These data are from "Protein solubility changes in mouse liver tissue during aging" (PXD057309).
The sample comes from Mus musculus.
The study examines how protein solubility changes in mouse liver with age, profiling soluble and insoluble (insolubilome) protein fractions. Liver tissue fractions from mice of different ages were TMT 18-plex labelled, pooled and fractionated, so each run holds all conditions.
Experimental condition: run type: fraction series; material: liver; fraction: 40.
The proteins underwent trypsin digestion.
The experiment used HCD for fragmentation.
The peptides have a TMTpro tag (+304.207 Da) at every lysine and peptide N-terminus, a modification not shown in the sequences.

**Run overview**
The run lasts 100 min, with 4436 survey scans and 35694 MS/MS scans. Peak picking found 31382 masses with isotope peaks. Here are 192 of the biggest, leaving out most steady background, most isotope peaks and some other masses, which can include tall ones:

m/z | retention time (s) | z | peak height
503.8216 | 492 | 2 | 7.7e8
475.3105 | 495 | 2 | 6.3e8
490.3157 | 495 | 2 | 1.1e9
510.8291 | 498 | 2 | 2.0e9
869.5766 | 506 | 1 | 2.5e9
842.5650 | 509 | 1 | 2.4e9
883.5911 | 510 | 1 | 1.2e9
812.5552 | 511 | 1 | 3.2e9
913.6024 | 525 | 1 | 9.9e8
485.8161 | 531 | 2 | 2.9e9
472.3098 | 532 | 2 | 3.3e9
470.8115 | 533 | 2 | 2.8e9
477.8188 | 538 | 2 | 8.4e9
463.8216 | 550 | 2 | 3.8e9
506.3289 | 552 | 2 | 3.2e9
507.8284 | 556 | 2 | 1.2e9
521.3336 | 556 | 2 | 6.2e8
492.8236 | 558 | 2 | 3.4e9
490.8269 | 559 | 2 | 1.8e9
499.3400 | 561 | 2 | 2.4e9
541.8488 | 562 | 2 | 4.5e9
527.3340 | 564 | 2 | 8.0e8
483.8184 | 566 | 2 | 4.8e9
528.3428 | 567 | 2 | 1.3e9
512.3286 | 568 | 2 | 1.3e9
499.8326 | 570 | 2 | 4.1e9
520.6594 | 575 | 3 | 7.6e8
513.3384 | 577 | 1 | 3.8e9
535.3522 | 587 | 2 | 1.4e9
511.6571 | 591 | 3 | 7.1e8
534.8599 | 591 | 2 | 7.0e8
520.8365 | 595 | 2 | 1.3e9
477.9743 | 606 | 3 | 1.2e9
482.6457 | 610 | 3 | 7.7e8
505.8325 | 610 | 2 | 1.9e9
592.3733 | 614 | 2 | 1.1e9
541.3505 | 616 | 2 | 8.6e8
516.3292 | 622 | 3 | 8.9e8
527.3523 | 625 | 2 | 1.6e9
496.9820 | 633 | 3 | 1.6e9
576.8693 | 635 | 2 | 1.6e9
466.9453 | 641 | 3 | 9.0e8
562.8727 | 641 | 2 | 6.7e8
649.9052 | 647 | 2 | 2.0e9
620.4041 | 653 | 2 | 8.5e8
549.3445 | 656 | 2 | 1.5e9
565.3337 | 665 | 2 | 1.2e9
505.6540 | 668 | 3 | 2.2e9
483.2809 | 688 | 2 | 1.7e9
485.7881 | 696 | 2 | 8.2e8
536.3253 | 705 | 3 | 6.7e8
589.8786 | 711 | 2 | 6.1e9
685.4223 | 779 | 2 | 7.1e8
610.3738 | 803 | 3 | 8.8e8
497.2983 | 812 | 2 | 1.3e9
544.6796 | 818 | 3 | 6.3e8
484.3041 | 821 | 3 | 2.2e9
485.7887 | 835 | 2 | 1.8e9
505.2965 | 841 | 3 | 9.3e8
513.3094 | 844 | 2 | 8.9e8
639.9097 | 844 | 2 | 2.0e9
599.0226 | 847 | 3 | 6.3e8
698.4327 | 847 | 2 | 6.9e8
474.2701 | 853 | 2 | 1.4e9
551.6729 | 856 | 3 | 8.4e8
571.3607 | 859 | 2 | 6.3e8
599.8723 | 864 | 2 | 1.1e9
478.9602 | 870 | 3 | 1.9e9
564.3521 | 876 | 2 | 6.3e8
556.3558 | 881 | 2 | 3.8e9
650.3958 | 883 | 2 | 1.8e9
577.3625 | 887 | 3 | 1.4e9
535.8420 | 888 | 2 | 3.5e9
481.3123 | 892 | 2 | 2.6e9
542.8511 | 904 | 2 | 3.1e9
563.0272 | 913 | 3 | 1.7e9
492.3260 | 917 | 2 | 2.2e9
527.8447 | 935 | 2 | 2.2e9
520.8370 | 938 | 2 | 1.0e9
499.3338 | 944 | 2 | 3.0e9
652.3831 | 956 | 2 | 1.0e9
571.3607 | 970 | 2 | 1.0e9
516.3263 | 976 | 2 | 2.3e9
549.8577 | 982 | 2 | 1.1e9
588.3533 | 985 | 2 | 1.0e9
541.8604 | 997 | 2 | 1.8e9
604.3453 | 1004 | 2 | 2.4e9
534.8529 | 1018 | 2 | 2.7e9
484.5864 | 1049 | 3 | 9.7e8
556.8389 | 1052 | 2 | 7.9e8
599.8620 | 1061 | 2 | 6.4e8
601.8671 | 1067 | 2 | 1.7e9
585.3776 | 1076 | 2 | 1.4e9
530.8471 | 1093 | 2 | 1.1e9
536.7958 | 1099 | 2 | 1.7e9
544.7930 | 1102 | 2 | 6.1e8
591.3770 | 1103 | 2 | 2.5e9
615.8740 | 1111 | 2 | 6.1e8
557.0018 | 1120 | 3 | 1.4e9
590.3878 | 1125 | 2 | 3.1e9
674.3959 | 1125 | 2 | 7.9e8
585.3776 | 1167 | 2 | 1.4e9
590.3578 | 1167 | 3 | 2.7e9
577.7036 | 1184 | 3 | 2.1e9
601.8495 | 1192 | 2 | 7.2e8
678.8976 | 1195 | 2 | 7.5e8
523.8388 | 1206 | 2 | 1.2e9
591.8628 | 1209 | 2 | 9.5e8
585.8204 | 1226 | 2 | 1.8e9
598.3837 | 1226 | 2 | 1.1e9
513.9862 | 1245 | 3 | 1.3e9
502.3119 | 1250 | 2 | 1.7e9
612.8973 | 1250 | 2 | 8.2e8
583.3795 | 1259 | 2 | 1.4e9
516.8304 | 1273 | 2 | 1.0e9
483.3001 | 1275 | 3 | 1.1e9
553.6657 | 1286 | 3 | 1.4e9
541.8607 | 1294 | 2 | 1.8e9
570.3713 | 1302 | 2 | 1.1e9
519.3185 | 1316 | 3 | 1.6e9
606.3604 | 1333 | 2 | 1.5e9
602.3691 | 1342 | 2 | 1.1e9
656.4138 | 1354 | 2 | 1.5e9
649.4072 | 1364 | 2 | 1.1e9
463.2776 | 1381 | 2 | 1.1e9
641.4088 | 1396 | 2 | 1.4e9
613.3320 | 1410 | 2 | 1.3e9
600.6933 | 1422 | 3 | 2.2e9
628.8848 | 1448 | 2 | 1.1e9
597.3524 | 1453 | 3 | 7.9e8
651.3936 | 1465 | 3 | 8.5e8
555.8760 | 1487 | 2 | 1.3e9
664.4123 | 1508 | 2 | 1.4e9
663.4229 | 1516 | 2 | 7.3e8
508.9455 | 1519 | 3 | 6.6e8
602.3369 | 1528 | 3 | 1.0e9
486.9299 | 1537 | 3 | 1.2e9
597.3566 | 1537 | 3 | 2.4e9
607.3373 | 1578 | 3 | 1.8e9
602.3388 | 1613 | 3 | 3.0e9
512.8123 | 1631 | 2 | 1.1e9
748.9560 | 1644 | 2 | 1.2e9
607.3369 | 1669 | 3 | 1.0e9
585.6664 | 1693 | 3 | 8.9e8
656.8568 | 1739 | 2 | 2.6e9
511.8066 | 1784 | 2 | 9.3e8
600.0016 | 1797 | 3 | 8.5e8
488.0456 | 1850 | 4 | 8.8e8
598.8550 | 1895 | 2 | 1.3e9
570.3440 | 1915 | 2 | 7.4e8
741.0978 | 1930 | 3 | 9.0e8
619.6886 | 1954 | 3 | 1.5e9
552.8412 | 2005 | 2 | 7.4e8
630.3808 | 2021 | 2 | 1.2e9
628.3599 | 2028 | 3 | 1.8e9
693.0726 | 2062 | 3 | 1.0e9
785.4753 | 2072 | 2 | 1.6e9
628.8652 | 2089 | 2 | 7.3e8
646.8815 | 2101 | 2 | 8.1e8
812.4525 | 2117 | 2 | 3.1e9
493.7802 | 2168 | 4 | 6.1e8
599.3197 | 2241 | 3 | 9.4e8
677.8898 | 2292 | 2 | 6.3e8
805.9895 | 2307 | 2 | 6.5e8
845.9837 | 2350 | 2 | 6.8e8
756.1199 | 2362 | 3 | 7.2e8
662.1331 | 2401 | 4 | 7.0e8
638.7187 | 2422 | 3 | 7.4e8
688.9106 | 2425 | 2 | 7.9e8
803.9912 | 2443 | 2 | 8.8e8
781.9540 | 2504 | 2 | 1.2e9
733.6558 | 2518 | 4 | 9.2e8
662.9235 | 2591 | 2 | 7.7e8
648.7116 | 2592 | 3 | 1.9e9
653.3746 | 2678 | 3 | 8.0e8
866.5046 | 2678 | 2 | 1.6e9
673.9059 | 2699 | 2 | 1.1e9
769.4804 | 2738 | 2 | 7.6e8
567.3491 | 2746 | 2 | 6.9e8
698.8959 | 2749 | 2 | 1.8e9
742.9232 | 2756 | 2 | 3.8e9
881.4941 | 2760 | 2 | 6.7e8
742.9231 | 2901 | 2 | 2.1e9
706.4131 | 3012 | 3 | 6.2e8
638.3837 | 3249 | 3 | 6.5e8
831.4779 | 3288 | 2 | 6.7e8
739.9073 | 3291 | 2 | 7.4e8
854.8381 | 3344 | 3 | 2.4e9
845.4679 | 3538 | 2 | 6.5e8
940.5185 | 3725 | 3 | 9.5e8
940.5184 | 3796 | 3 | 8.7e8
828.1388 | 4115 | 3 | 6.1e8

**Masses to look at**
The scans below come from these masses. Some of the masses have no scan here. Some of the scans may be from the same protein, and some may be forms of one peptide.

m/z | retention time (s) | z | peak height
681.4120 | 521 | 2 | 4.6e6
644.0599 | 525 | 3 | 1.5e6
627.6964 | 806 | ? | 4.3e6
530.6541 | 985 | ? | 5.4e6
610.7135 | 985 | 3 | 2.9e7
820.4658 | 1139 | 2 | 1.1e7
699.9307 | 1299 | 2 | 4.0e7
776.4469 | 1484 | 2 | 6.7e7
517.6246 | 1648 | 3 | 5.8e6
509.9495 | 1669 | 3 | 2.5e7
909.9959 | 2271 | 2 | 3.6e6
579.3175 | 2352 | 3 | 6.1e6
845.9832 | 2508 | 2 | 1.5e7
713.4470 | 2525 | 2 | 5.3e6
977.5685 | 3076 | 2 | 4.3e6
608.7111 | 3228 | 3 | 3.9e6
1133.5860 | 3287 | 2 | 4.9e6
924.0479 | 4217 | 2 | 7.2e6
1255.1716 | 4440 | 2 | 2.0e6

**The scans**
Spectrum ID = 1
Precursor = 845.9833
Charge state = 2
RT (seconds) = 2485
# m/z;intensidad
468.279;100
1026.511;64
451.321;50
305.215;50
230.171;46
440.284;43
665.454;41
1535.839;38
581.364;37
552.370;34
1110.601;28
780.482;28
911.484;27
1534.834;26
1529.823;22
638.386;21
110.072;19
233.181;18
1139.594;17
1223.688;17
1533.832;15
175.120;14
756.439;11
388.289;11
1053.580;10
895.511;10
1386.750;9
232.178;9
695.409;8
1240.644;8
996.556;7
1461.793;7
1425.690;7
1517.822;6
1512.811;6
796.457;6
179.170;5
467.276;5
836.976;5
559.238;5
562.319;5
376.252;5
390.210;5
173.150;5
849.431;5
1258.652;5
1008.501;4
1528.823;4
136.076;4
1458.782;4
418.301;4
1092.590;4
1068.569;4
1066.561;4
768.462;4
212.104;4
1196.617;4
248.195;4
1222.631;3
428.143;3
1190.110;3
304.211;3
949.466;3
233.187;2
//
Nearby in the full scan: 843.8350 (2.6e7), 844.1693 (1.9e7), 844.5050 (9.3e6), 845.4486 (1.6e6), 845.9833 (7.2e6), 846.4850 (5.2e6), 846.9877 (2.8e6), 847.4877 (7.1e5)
Best candidate: YLGGTDDLTK
Assignment confidence: 99%
Ions assigned: 451.321 y1+, 552.370 y2+, 665.454 y3+, 780.482 y4+, 895.511 y5+, 996.556 y6+, 1053.580 y7+, 1110.601 y8+, 1223.688 y9+, 468.279 b1+, 581.364 b2+, 638.386 b3+, 695.409 b4+, 796.457 b5+, 911.484 b6+, 1026.511 b7+, 1139.594 b8+, 1240.644 b9+, 1092.590 y8-H2O+, 1008.501 b7-H2O+, 1222.631 b9-H2O+, 440.284 a1+, 768.462 a5+, 836.976 precursor-H2O++, 136.076 Imm-Y, 305.215 cleaved tag

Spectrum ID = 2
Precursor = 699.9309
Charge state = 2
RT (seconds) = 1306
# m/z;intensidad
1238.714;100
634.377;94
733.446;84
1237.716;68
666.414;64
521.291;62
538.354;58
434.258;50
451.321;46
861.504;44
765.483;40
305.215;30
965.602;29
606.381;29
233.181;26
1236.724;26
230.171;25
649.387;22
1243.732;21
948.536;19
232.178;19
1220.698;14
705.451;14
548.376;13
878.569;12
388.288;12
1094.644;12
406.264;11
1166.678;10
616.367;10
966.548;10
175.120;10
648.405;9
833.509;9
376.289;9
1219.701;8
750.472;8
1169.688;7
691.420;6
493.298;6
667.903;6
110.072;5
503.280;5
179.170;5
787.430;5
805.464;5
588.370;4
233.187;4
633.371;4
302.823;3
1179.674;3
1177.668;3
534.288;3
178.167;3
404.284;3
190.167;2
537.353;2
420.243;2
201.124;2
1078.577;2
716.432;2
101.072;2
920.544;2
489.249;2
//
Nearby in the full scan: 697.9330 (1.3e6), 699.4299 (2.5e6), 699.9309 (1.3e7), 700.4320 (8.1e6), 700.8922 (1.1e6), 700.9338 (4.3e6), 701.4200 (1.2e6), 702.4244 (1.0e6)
Best candidate: ESLVQSK
Assignment confidence: 99%
Ions assigned: 451.321 y1+, 538.354 y2+, 666.414 y3+, 765.483 y4+, 878.569 y5+, 965.602 y6+, 434.258 b1+, 521.291 b2+, 634.377 b3+, 733.446 b4+, 861.504 b5+, 948.536 b6+, 648.405 y3-H2O+, 649.387 y3-NH3+, 503.280 b2-H2O+, 616.367 b3-H2O+, 406.264 a1+, 493.298 a2+, 606.381 a3+, 705.451 a4+, 833.509 a5+, 920.544 a6+, 691.420 precursor-NH3++, 201.124 SL internal, 101.072 Imm-Q, 305.215 cleaved tag

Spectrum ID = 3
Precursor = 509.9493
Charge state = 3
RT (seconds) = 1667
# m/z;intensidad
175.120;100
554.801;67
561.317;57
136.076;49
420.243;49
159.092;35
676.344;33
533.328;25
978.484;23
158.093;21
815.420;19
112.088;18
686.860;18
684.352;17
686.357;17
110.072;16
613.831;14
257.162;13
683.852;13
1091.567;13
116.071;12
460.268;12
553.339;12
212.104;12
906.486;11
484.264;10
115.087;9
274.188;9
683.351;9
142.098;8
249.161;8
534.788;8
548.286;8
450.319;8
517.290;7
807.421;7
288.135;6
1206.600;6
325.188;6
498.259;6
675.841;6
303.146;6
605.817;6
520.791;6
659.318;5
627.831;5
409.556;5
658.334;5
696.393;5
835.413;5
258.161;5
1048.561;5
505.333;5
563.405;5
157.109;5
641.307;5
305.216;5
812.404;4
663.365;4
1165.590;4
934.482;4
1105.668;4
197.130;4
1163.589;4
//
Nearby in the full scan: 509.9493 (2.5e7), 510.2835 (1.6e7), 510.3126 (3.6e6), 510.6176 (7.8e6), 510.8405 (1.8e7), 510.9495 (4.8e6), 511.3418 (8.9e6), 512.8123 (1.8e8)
Best candidate: DLYRDTWVR
Assignment confidence: 99%
Ions assigned: 175.120 y1+, 274.188 y2+, 460.268 y3+, 561.317 y4+, 676.344 y5+, 498.259 y7++, 554.801 y8++, 420.243 b1+, 533.328 b2+, 696.393 b3+, 484.264 b5++, 534.788 b6++, 627.831 b7++, 157.109 y1-H2O+, 158.093 y1-NH3+, 257.162 y2-NH3+, 658.334 y5-H2O+, 659.318 y5-NH3+, 815.420 y6-NH3+, 978.484 y7-NH3+, 1091.567 y8-NH3+, 505.333 a2+, 288.135 TW internal, 548.286 LYRD internal, 112.088 Imm-R-NH3, 136.076 Imm-Y, 159.092 Imm-W, 305.216 cleaved tag

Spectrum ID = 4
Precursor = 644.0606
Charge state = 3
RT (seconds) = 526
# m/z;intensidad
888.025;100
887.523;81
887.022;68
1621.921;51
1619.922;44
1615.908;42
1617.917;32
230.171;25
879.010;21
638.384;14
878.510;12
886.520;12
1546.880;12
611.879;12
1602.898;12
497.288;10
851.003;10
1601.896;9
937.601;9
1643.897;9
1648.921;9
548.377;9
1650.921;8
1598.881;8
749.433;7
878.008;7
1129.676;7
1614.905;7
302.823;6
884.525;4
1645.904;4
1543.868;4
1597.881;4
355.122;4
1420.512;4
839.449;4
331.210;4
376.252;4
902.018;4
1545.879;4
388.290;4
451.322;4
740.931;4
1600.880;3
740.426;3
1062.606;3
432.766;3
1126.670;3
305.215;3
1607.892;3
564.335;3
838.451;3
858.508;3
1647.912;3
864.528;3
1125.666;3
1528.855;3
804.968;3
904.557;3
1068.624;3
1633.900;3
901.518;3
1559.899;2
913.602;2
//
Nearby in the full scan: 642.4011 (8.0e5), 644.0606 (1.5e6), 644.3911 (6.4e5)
Best candidate: AKEERQEK
Assignment confidence: 90%
Ions assigned: 451.322 y1+, 864.528 y4+, 432.766 y4++, 497.288 y5++, 376.252 b1+, 937.601 b3+, 611.879 b5++, 740.426 b7++, 638.384 precursor-NH3+++, 305.215 cleaved tag, 740.931 b7++ isotope

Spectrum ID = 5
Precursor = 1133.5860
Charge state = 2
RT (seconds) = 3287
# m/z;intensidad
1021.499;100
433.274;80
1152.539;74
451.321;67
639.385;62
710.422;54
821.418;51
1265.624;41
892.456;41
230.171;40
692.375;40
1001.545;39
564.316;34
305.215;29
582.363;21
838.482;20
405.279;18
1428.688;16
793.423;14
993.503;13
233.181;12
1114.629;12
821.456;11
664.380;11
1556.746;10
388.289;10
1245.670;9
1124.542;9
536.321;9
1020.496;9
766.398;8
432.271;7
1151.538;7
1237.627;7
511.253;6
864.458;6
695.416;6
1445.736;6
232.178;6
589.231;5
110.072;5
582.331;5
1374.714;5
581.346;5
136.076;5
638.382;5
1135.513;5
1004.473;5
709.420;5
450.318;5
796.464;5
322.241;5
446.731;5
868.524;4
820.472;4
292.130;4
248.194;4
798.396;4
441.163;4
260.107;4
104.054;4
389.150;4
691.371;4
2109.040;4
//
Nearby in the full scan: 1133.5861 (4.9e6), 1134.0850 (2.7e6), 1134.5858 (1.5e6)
Best candidate: QMQEAEMIYQAGMK
Assignment confidence: 99%
Ions assigned: 451.321 y1+, 582.363 y2+, 639.385 y3+, 710.422 y4+, 838.482 y5+, 1001.545 y6+, 1114.629 y7+, 1245.670 y8+, 1374.714 y9+, 433.274 b1+, 564.316 b2+, 692.375 b3+, 821.418 b4+, 892.456 b5+, 1021.499 b6+, 1152.539 b7+, 1265.624 b8+, 1428.688 b9+, 1556.746 b10+, 821.456 y5-NH3+, 1004.473 b6-NH3+, 1135.513 b7-NH3+, 405.279 a1+, 536.321 a2+, 664.380 a3+, 793.423 a4+, 864.458 a5+, 993.503 a6+, 1124.542 a7+, 1237.627 a8+, 260.107 MQ internal, 292.130 YQ internal, 389.150 MQE internal, 104.054 Imm-M, 136.076 Imm-Y, 305.215 cleaved tag

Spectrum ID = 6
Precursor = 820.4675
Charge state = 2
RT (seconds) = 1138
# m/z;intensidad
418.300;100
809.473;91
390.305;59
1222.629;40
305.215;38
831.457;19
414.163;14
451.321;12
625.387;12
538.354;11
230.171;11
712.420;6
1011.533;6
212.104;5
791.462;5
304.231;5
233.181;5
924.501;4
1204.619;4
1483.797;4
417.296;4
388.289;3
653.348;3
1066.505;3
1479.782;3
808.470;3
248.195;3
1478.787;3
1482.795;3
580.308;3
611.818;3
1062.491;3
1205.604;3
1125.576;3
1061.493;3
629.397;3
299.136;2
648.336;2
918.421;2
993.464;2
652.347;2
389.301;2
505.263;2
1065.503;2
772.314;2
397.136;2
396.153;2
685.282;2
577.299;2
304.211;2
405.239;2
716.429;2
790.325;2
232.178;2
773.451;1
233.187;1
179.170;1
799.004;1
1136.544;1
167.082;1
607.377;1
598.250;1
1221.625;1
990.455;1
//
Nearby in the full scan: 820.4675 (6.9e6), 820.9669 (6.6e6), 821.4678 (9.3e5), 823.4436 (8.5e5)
Best candidate: IPNSDPSSSK
Assignment confidence: 99%
Ions assigned: 451.321 y1+, 538.354 y2+, 625.387 y3+, 712.420 y4+, 809.473 y5+, 405.239 y5++, 924.501 y6+, 1011.533 y7+, 1125.576 y8+, 1222.629 y9+, 611.818 y9++, 418.300 b1+, 629.397 b3+, 716.429 b4+, 831.457 b5+, 607.377 y3-H2O+, 791.462 y5-H2O+, 1204.619 y9-H2O+, 1205.604 y9-NH3+, 390.305 a1+, 212.104 PN internal, 299.136 PNS internal, 414.163 PNSD internal, 598.250 PNSDPS internal, 305.215 cleaved tag

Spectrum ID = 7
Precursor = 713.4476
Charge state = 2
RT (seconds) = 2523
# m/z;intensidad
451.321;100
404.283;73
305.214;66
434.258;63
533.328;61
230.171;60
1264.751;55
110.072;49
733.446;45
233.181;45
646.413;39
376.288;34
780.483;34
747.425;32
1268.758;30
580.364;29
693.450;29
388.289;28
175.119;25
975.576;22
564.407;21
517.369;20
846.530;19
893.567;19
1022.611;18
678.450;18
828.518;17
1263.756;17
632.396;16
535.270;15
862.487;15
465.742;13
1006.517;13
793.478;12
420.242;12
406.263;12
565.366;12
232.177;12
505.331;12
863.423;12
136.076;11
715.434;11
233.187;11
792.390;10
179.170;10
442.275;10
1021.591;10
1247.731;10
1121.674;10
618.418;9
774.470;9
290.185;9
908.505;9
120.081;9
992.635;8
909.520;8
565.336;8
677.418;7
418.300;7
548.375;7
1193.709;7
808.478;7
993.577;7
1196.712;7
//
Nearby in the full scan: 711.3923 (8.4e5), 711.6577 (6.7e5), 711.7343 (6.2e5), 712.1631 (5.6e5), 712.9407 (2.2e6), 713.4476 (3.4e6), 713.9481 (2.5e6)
Best candidate: EVISLEK
Assignment confidence: 50%
Other candidates: EVLSLEK, 50%
The sequence fits with Ile and with Leu.
Ions assigned, assuming the first: 451.321 y1+, 580.364 y2+, 693.450 y3+, 780.483 y4+, 893.567 y5+, 992.635 y6+, 434.258 b1+, 533.328 b2+, 646.413 b3+, 733.446 b4+, 846.530 b5+, 975.576 b6+, 715.434 b4-H2O+, 828.518 b5-H2O+, 406.263 a1+, 505.331 a2+, 618.418 a3+, 305.214 cleaved tag

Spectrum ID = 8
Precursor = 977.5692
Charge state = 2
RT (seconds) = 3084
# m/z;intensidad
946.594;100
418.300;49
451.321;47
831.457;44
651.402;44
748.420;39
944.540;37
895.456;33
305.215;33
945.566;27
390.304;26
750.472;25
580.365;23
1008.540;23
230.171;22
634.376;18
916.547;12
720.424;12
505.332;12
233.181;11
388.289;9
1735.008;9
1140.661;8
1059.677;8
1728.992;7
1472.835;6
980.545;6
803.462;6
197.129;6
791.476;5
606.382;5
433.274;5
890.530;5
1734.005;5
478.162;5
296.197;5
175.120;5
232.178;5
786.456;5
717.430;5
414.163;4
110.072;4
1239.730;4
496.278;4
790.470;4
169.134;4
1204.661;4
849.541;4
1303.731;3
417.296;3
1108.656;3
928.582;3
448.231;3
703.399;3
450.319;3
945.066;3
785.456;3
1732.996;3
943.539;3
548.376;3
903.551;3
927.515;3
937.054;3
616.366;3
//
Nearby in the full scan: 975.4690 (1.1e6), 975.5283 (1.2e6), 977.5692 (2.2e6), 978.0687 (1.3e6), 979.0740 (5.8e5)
Best candidate: ISENM[Oxidation]IPVVAEK
Assignment confidence: 99%
Ions assigned: 451.321 y1+, 580.365 y2+, 651.402 y3+, 750.472 y4+, 849.541 y5+, 946.594 y6+, 1059.677 y7+, 418.300 b1+, 505.332 b2+, 634.376 b3+, 748.420 b4+, 895.456 b5+, 1008.540 b6+, 1204.661 b8+, 1303.731 b9+, 928.582 y6-H2O+, 1472.835 y11-CH4SO+, 616.366 b3-H2O+, 831.457 b5-CH4SO+, 944.540 b6-CH4SO+, 1140.661 b8-CH4SO+, 1239.730 b9-CH4SO+, 390.304 a1+, 606.382 a3+, 720.424 a4+, 980.545 a6+, 945.566 precursor-CH4SO++, 169.134 PV-CO internal, 197.129 PV internal, 296.197 PVV internal, 478.162 SENM[Oxidation] internal, 496.278 PVVAE internal, 305.215 cleaved tag

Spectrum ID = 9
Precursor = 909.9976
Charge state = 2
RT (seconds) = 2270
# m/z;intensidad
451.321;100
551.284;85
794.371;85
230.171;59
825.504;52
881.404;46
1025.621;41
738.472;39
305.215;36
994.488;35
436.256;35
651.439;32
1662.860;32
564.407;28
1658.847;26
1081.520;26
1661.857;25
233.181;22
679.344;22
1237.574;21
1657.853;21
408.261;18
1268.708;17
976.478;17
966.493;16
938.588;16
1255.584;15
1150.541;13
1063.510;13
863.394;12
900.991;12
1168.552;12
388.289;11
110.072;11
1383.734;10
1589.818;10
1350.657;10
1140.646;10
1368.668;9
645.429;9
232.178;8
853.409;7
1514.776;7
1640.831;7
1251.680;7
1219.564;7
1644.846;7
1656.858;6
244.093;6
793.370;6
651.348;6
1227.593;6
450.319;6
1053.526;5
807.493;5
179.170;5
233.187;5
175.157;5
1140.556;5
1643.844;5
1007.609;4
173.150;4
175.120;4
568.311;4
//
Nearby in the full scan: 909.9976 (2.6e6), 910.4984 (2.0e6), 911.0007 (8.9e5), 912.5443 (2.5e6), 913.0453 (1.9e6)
Best candidate: MDQDSLSSSLK
Assignment confidence: 99%
Ions assigned: 451.321 y1+, 564.407 y2+, 651.439 y3+, 738.472 y4+, 825.504 y5+, 938.588 y6+, 1025.621 y7+, 1140.646 y8+, 1268.708 y9+, 1383.734 y10+, 436.256 b1+, 551.284 b2+, 679.344 b3+, 794.371 b4+, 881.404 b5+, 994.488 b6+, 1081.520 b7+, 1168.552 b8+, 1255.584 b9+, 1368.668 b10+, 807.493 y5-H2O+, 1007.609 y7-H2O+, 1251.680 y9-NH3+, 863.394 b5-H2O+, 976.478 b6-H2O+, 1063.510 b7-H2O+, 1150.541 b8-H2O+, 1237.574 b9-H2O+, 1350.657 b10-H2O+, 408.261 a1+, 651.348 a3+, 853.409 a5+, 966.493 a6+, 1053.526 a7+, 1140.556 a8+, 1227.593 a9+, 900.991 precursor-H2O++, 244.093 DQ internal, 305.215 cleaved tag

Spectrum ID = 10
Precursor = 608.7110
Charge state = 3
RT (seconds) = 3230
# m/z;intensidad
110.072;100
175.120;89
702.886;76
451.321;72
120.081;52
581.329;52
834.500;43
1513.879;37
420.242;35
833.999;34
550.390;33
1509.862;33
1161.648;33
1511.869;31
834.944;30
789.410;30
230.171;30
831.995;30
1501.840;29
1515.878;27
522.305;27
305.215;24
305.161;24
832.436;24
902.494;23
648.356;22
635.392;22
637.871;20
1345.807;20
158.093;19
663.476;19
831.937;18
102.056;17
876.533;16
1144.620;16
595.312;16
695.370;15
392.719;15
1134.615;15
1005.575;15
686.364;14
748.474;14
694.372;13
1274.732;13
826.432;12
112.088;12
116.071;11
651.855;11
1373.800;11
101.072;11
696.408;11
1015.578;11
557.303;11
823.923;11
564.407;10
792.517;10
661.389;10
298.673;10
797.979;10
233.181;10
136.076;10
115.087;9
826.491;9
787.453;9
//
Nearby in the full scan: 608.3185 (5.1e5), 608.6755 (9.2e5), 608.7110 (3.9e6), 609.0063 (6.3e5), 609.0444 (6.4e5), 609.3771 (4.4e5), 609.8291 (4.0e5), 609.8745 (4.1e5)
Best candidate: SERELLEIVK
Assignment confidence: 90%
Ions assigned: 451.321 y1+, 550.390 y2+, 663.476 y3+, 792.517 y4+, 1161.648 b7+, 581.329 b7++, 1274.732 b8+, 637.871 b8++, 1373.800 b9+, 789.410 b4-NH3+, 902.494 b5-NH3+, 1015.578 b6-NH3+, 1144.620 b7-NH3+, 1345.807 a9+, 102.056 Imm-E, 112.088 Imm-R-NH3, 305.215 cleaved tag

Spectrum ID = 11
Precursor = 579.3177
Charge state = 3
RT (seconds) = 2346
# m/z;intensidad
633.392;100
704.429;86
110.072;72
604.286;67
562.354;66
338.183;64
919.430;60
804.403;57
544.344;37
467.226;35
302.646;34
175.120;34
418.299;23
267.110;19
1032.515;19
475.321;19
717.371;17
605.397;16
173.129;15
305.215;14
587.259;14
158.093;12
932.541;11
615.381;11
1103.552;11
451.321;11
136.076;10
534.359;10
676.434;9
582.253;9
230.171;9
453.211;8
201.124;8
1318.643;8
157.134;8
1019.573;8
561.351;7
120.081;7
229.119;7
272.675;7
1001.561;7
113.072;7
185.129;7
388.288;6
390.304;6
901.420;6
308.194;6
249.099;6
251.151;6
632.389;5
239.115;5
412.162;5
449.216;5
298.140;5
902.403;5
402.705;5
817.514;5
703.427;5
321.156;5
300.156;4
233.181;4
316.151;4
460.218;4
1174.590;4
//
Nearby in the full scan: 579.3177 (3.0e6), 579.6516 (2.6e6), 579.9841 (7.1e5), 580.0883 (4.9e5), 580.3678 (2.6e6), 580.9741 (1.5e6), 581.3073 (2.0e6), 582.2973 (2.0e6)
Best candidate: LGSAALDSIHEYR
Assignment confidence: 99%
Ions assigned: 175.120 y1+, 338.183 y2+, 467.226 y3+, 604.286 y4+, 302.646 y4++, 717.371 y5+, 804.403 y6+, 402.705 y6++, 919.430 y7+, 460.218 y7++, 1032.515 y8+, 1103.552 y9+, 1174.590 y10+, 1318.643 y12+, 418.299 b1+, 475.321 b2+, 562.354 b3+, 633.392 b4+, 704.429 b5+, 817.514 b6+, 932.541 b7+, 1019.573 b8+, 158.093 y1-NH3+, 321.156 y2-NH3+, 449.216 y3-H2O+, 587.259 y4-NH3+, 901.420 y7-H2O+, 902.403 y7-NH3+, 544.344 b3-H2O+, 615.381 b4-H2O+, 1001.561 b8-H2O+, 390.304 a1+, 534.359 a3+, 605.397 a4+, 676.434 a5+, 157.134 AL-CO internal, 173.129 SI-CO internal, 185.129 AL internal, 201.124 SI internal, 229.119 LD internal, 239.115 HE-CO internal, 249.099 HE-H2O internal, 251.151 IH internal, 267.110 HE internal, 298.140 LDS-H2O internal, 300.156 ALD internal, 316.151 LDS internal, 453.211 DSIH internal, 110.072 Imm-H, 136.076 Imm-Y, 305.215 cleaved tag

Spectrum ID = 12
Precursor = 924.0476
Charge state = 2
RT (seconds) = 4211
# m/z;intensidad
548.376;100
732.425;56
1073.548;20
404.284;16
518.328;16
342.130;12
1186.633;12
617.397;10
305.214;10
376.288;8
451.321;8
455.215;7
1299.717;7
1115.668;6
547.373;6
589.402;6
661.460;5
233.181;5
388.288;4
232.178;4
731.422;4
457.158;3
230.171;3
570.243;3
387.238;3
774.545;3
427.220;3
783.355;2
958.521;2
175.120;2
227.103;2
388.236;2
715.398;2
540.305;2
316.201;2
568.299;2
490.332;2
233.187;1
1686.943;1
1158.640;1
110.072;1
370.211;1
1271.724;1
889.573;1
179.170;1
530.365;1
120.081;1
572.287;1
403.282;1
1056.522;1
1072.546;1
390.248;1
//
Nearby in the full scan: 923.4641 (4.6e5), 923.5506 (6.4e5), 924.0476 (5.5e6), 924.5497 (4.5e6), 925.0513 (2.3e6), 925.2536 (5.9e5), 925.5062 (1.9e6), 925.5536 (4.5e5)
Best candidate: VNVDPEDLIPK
Assignment confidence: 99%
Ions assigned: 451.321 y1+, 548.376 y2+, 661.460 y3+, 774.545 y4+, 889.573 y5+, 1115.668 y7+, 404.284 b1+, 518.328 b2+, 617.397 b3+, 732.425 b4+, 958.521 b6+, 1073.548 b7+, 1186.633 b8+, 1299.717 b9+, 530.365 y2-H2O+, 715.398 b4-NH3+, 1056.522 b7-NH3+, 376.288 a1+, 490.332 a2+, 589.402 a3+, 1158.640 a8+, 1271.724 a9+, 227.103 PE internal, 342.130 DPE internal, 455.215 PEDL internal, 457.158 DPED internal, 568.299 PEDLI internal, 305.214 cleaved tag

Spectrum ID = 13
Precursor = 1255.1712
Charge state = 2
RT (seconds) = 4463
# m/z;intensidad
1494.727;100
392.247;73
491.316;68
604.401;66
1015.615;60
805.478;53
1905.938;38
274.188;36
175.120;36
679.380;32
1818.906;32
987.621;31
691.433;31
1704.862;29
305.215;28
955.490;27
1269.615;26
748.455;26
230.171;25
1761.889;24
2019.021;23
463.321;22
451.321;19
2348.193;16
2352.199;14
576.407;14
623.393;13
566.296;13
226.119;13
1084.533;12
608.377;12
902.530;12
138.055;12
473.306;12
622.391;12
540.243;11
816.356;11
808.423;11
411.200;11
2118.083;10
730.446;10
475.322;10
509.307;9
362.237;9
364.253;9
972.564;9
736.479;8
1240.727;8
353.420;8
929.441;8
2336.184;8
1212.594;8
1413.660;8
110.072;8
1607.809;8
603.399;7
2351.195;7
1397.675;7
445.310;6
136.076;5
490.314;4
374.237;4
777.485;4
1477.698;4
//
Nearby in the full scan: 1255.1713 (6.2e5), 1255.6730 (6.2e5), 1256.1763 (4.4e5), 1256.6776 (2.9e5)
Best candidate: SVLSGGPLPQGQEFELYEVR
Assignment confidence: 99%
Ions assigned: 175.120 y1+, 274.188 y2+, 566.296 y4+, 679.380 y5+, 808.423 y6+, 955.490 y7+, 1084.533 y8+, 1212.594 y9+, 1269.615 y10+, 1397.675 y11+, 1494.727 y12+, 1607.809 y13+, 1704.862 y14+, 1761.889 y15+, 1818.906 y16+, 1905.938 y17+, 2019.021 y18+, 2118.083 y19+, 392.247 b1+, 491.316 b2+, 604.401 b3+, 691.433 b4+, 748.455 b5+, 805.478 b6+, 902.530 b7+, 1015.615 b8+, 1240.727 b10+, 1477.698 y12-NH3+, 473.306 b2-H2O+, 730.446 b5-H2O+, 364.253 a1+, 463.321 a2+, 576.407 a3+, 777.485 a6+, 987.621 a8+, 226.119 PQ internal, 411.200 PQGQ internal, 540.243 PQGQE internal, 136.076 Imm-Y, 305.215 cleaved tag

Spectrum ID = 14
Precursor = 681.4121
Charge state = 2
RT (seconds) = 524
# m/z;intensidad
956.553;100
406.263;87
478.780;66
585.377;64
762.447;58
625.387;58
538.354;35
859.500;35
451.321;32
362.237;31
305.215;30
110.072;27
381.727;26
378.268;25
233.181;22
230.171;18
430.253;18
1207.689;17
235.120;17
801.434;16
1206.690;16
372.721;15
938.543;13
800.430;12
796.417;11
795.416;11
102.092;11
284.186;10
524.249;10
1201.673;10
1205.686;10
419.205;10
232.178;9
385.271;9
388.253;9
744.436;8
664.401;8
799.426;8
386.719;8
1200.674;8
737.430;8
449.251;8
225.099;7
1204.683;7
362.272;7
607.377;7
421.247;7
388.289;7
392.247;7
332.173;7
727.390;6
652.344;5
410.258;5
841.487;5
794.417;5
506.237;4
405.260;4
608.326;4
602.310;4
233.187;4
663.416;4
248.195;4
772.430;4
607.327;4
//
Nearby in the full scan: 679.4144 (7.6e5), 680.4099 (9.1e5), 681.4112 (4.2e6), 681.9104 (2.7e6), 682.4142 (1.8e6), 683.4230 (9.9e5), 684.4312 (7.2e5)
Best candidate: TPPHSSK
Assignment confidence: 99%
Ions assigned: 451.321 y1+, 538.354 y2+, 625.387 y3+, 762.447 y4+, 381.727 y4++, 859.500 y5+, 430.253 y5++, 956.553 y6+, 478.780 y6++, 406.263 b1+, 737.430 b4+, 607.377 y3-H2O+, 744.436 y4-H2O+, 372.721 y4-H2O++, 841.487 y5-H2O+, 421.247 y5-H2O++, 938.543 y6-H2O+, 378.268 a1+, 225.099 HS internal, 235.120 PH internal, 332.173 PPH internal, 419.205 PPHS internal, 506.237 PPHSS internal, 110.072 Imm-H, 305.215 cleaved tag

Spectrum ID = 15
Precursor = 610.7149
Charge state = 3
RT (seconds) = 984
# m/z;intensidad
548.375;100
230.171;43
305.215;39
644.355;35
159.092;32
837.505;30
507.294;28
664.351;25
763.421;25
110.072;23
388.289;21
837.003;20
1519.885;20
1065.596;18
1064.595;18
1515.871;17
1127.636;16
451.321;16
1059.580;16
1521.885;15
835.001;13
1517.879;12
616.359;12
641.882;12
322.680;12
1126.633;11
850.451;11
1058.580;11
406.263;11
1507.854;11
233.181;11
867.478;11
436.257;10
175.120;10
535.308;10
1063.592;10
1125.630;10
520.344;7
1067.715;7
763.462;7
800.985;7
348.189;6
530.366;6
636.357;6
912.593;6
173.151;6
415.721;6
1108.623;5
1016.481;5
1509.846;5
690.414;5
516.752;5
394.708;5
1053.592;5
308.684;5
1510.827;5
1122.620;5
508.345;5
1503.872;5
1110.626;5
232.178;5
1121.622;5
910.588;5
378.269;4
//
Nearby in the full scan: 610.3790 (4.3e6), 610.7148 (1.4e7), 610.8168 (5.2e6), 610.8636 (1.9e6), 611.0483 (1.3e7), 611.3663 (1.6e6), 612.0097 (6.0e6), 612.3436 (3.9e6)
Best candidate: TEEVSKPK
Assignment confidence: 99%
Ions assigned: 451.321 y1+, 548.375 y2+, 1067.715 y4+, 406.263 b1+, 535.308 b2+, 664.351 b3+, 763.421 b4+, 850.451 b5+, 641.882 b6++, 690.414 b7++, 530.366 y2-H2O+, 378.269 a1+, 636.357 a3+, 305.215 cleaved tag

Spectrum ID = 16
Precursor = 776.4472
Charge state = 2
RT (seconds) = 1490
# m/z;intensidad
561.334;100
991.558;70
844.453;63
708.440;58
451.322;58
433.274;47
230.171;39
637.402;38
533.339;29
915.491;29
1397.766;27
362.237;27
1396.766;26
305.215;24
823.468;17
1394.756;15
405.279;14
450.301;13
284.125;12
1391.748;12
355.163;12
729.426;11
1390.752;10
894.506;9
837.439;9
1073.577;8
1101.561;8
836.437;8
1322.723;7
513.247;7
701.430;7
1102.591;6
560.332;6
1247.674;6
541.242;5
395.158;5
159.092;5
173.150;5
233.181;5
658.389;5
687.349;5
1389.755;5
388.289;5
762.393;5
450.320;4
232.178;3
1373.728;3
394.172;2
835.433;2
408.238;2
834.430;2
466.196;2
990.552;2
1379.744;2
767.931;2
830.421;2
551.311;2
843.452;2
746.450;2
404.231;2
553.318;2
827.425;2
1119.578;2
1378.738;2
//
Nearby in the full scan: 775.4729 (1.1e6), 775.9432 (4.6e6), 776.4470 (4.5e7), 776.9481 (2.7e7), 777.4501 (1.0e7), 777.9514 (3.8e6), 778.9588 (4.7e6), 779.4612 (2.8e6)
Best candidate: GAQPADAWK
Assignment confidence: 99%
Ions assigned: 451.322 y1+, 637.402 y2+, 708.440 y3+, 823.468 y4+, 894.506 y5+, 991.558 y6+, 362.237 b1+, 433.274 b2+, 561.334 b3+, 658.389 b4+, 729.426 b5+, 844.453 b6+, 915.491 b7+, 1101.561 b8+, 1102.591 y7-NH3+, 551.311 y7-H2O++, 827.425 b6-NH3+, 405.279 a2+, 533.339 a3+, 701.430 a5+, 1073.577 a8+, 767.931 precursor-NH3++, 284.125 PAD internal, 355.163 PADA internal, 541.242 PADAW internal, 159.092 Imm-W, 305.215 cleaved tag

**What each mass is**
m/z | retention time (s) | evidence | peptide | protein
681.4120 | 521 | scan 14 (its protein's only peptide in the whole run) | TPPHSSK | Mtus1 (rests on one peptide)
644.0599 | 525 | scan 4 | AKEERQEK | Cast
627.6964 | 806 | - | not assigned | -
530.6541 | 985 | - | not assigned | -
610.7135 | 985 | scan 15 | TEEVSKPK | Cast
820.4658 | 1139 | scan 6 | IPNSDPSSSK | Fdft1
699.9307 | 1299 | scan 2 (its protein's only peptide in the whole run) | ESLVQSK | Fam210b (rests on one peptide)
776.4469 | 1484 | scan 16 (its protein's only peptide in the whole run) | GAQPADAWK | Gch1 (rests on one peptide)
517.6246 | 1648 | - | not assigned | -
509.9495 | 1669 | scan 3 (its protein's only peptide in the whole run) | DLYRDTWVR | Mtfp1 (rests on one peptide)
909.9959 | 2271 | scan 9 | MDQDSLSSSLK | Fdft1
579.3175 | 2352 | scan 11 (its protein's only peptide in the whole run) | LGSAALDSIHEYR | Pnpla7 (rests on one peptide)
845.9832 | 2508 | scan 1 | YLGGTDDLTK | Ces1d
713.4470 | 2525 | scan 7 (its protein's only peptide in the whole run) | EVISLEK (I or L uncertain) | Gan (or a close relative) (rests on one peptide)
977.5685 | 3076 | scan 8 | ISENM[Oxidation]IPVVAEK | Ces1d
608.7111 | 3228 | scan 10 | SERELLEIVK | Mat2a
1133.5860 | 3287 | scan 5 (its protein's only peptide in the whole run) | QMQEAEMIYQAGMK | Sel1l (rests on one peptide)
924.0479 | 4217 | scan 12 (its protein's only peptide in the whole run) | VNVDPEDLIPK | Bop1 (rests on one peptide)
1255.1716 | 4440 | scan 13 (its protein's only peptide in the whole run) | SVLSGGPLPQGQEFELYEVR | Ca8 (rests on one peptide)

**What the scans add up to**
- Scans 1 and 8: 2 peptides of Carboxylesterase 1D (Ces1d, Q8VCT4). These scans cover residues 389-410 of its 565 residues.
- Scans 4 and 15: 2 peptides of Calpastatin (Cast, P51125). These scans cover residues 400-407 and 773-780 of its 788 residues.
- Scans 6 and 9: 2 peptides of Squalene synthase (Fdft1, P53798). These scans cover residues 31-41 and 349-358 of its 416 residues.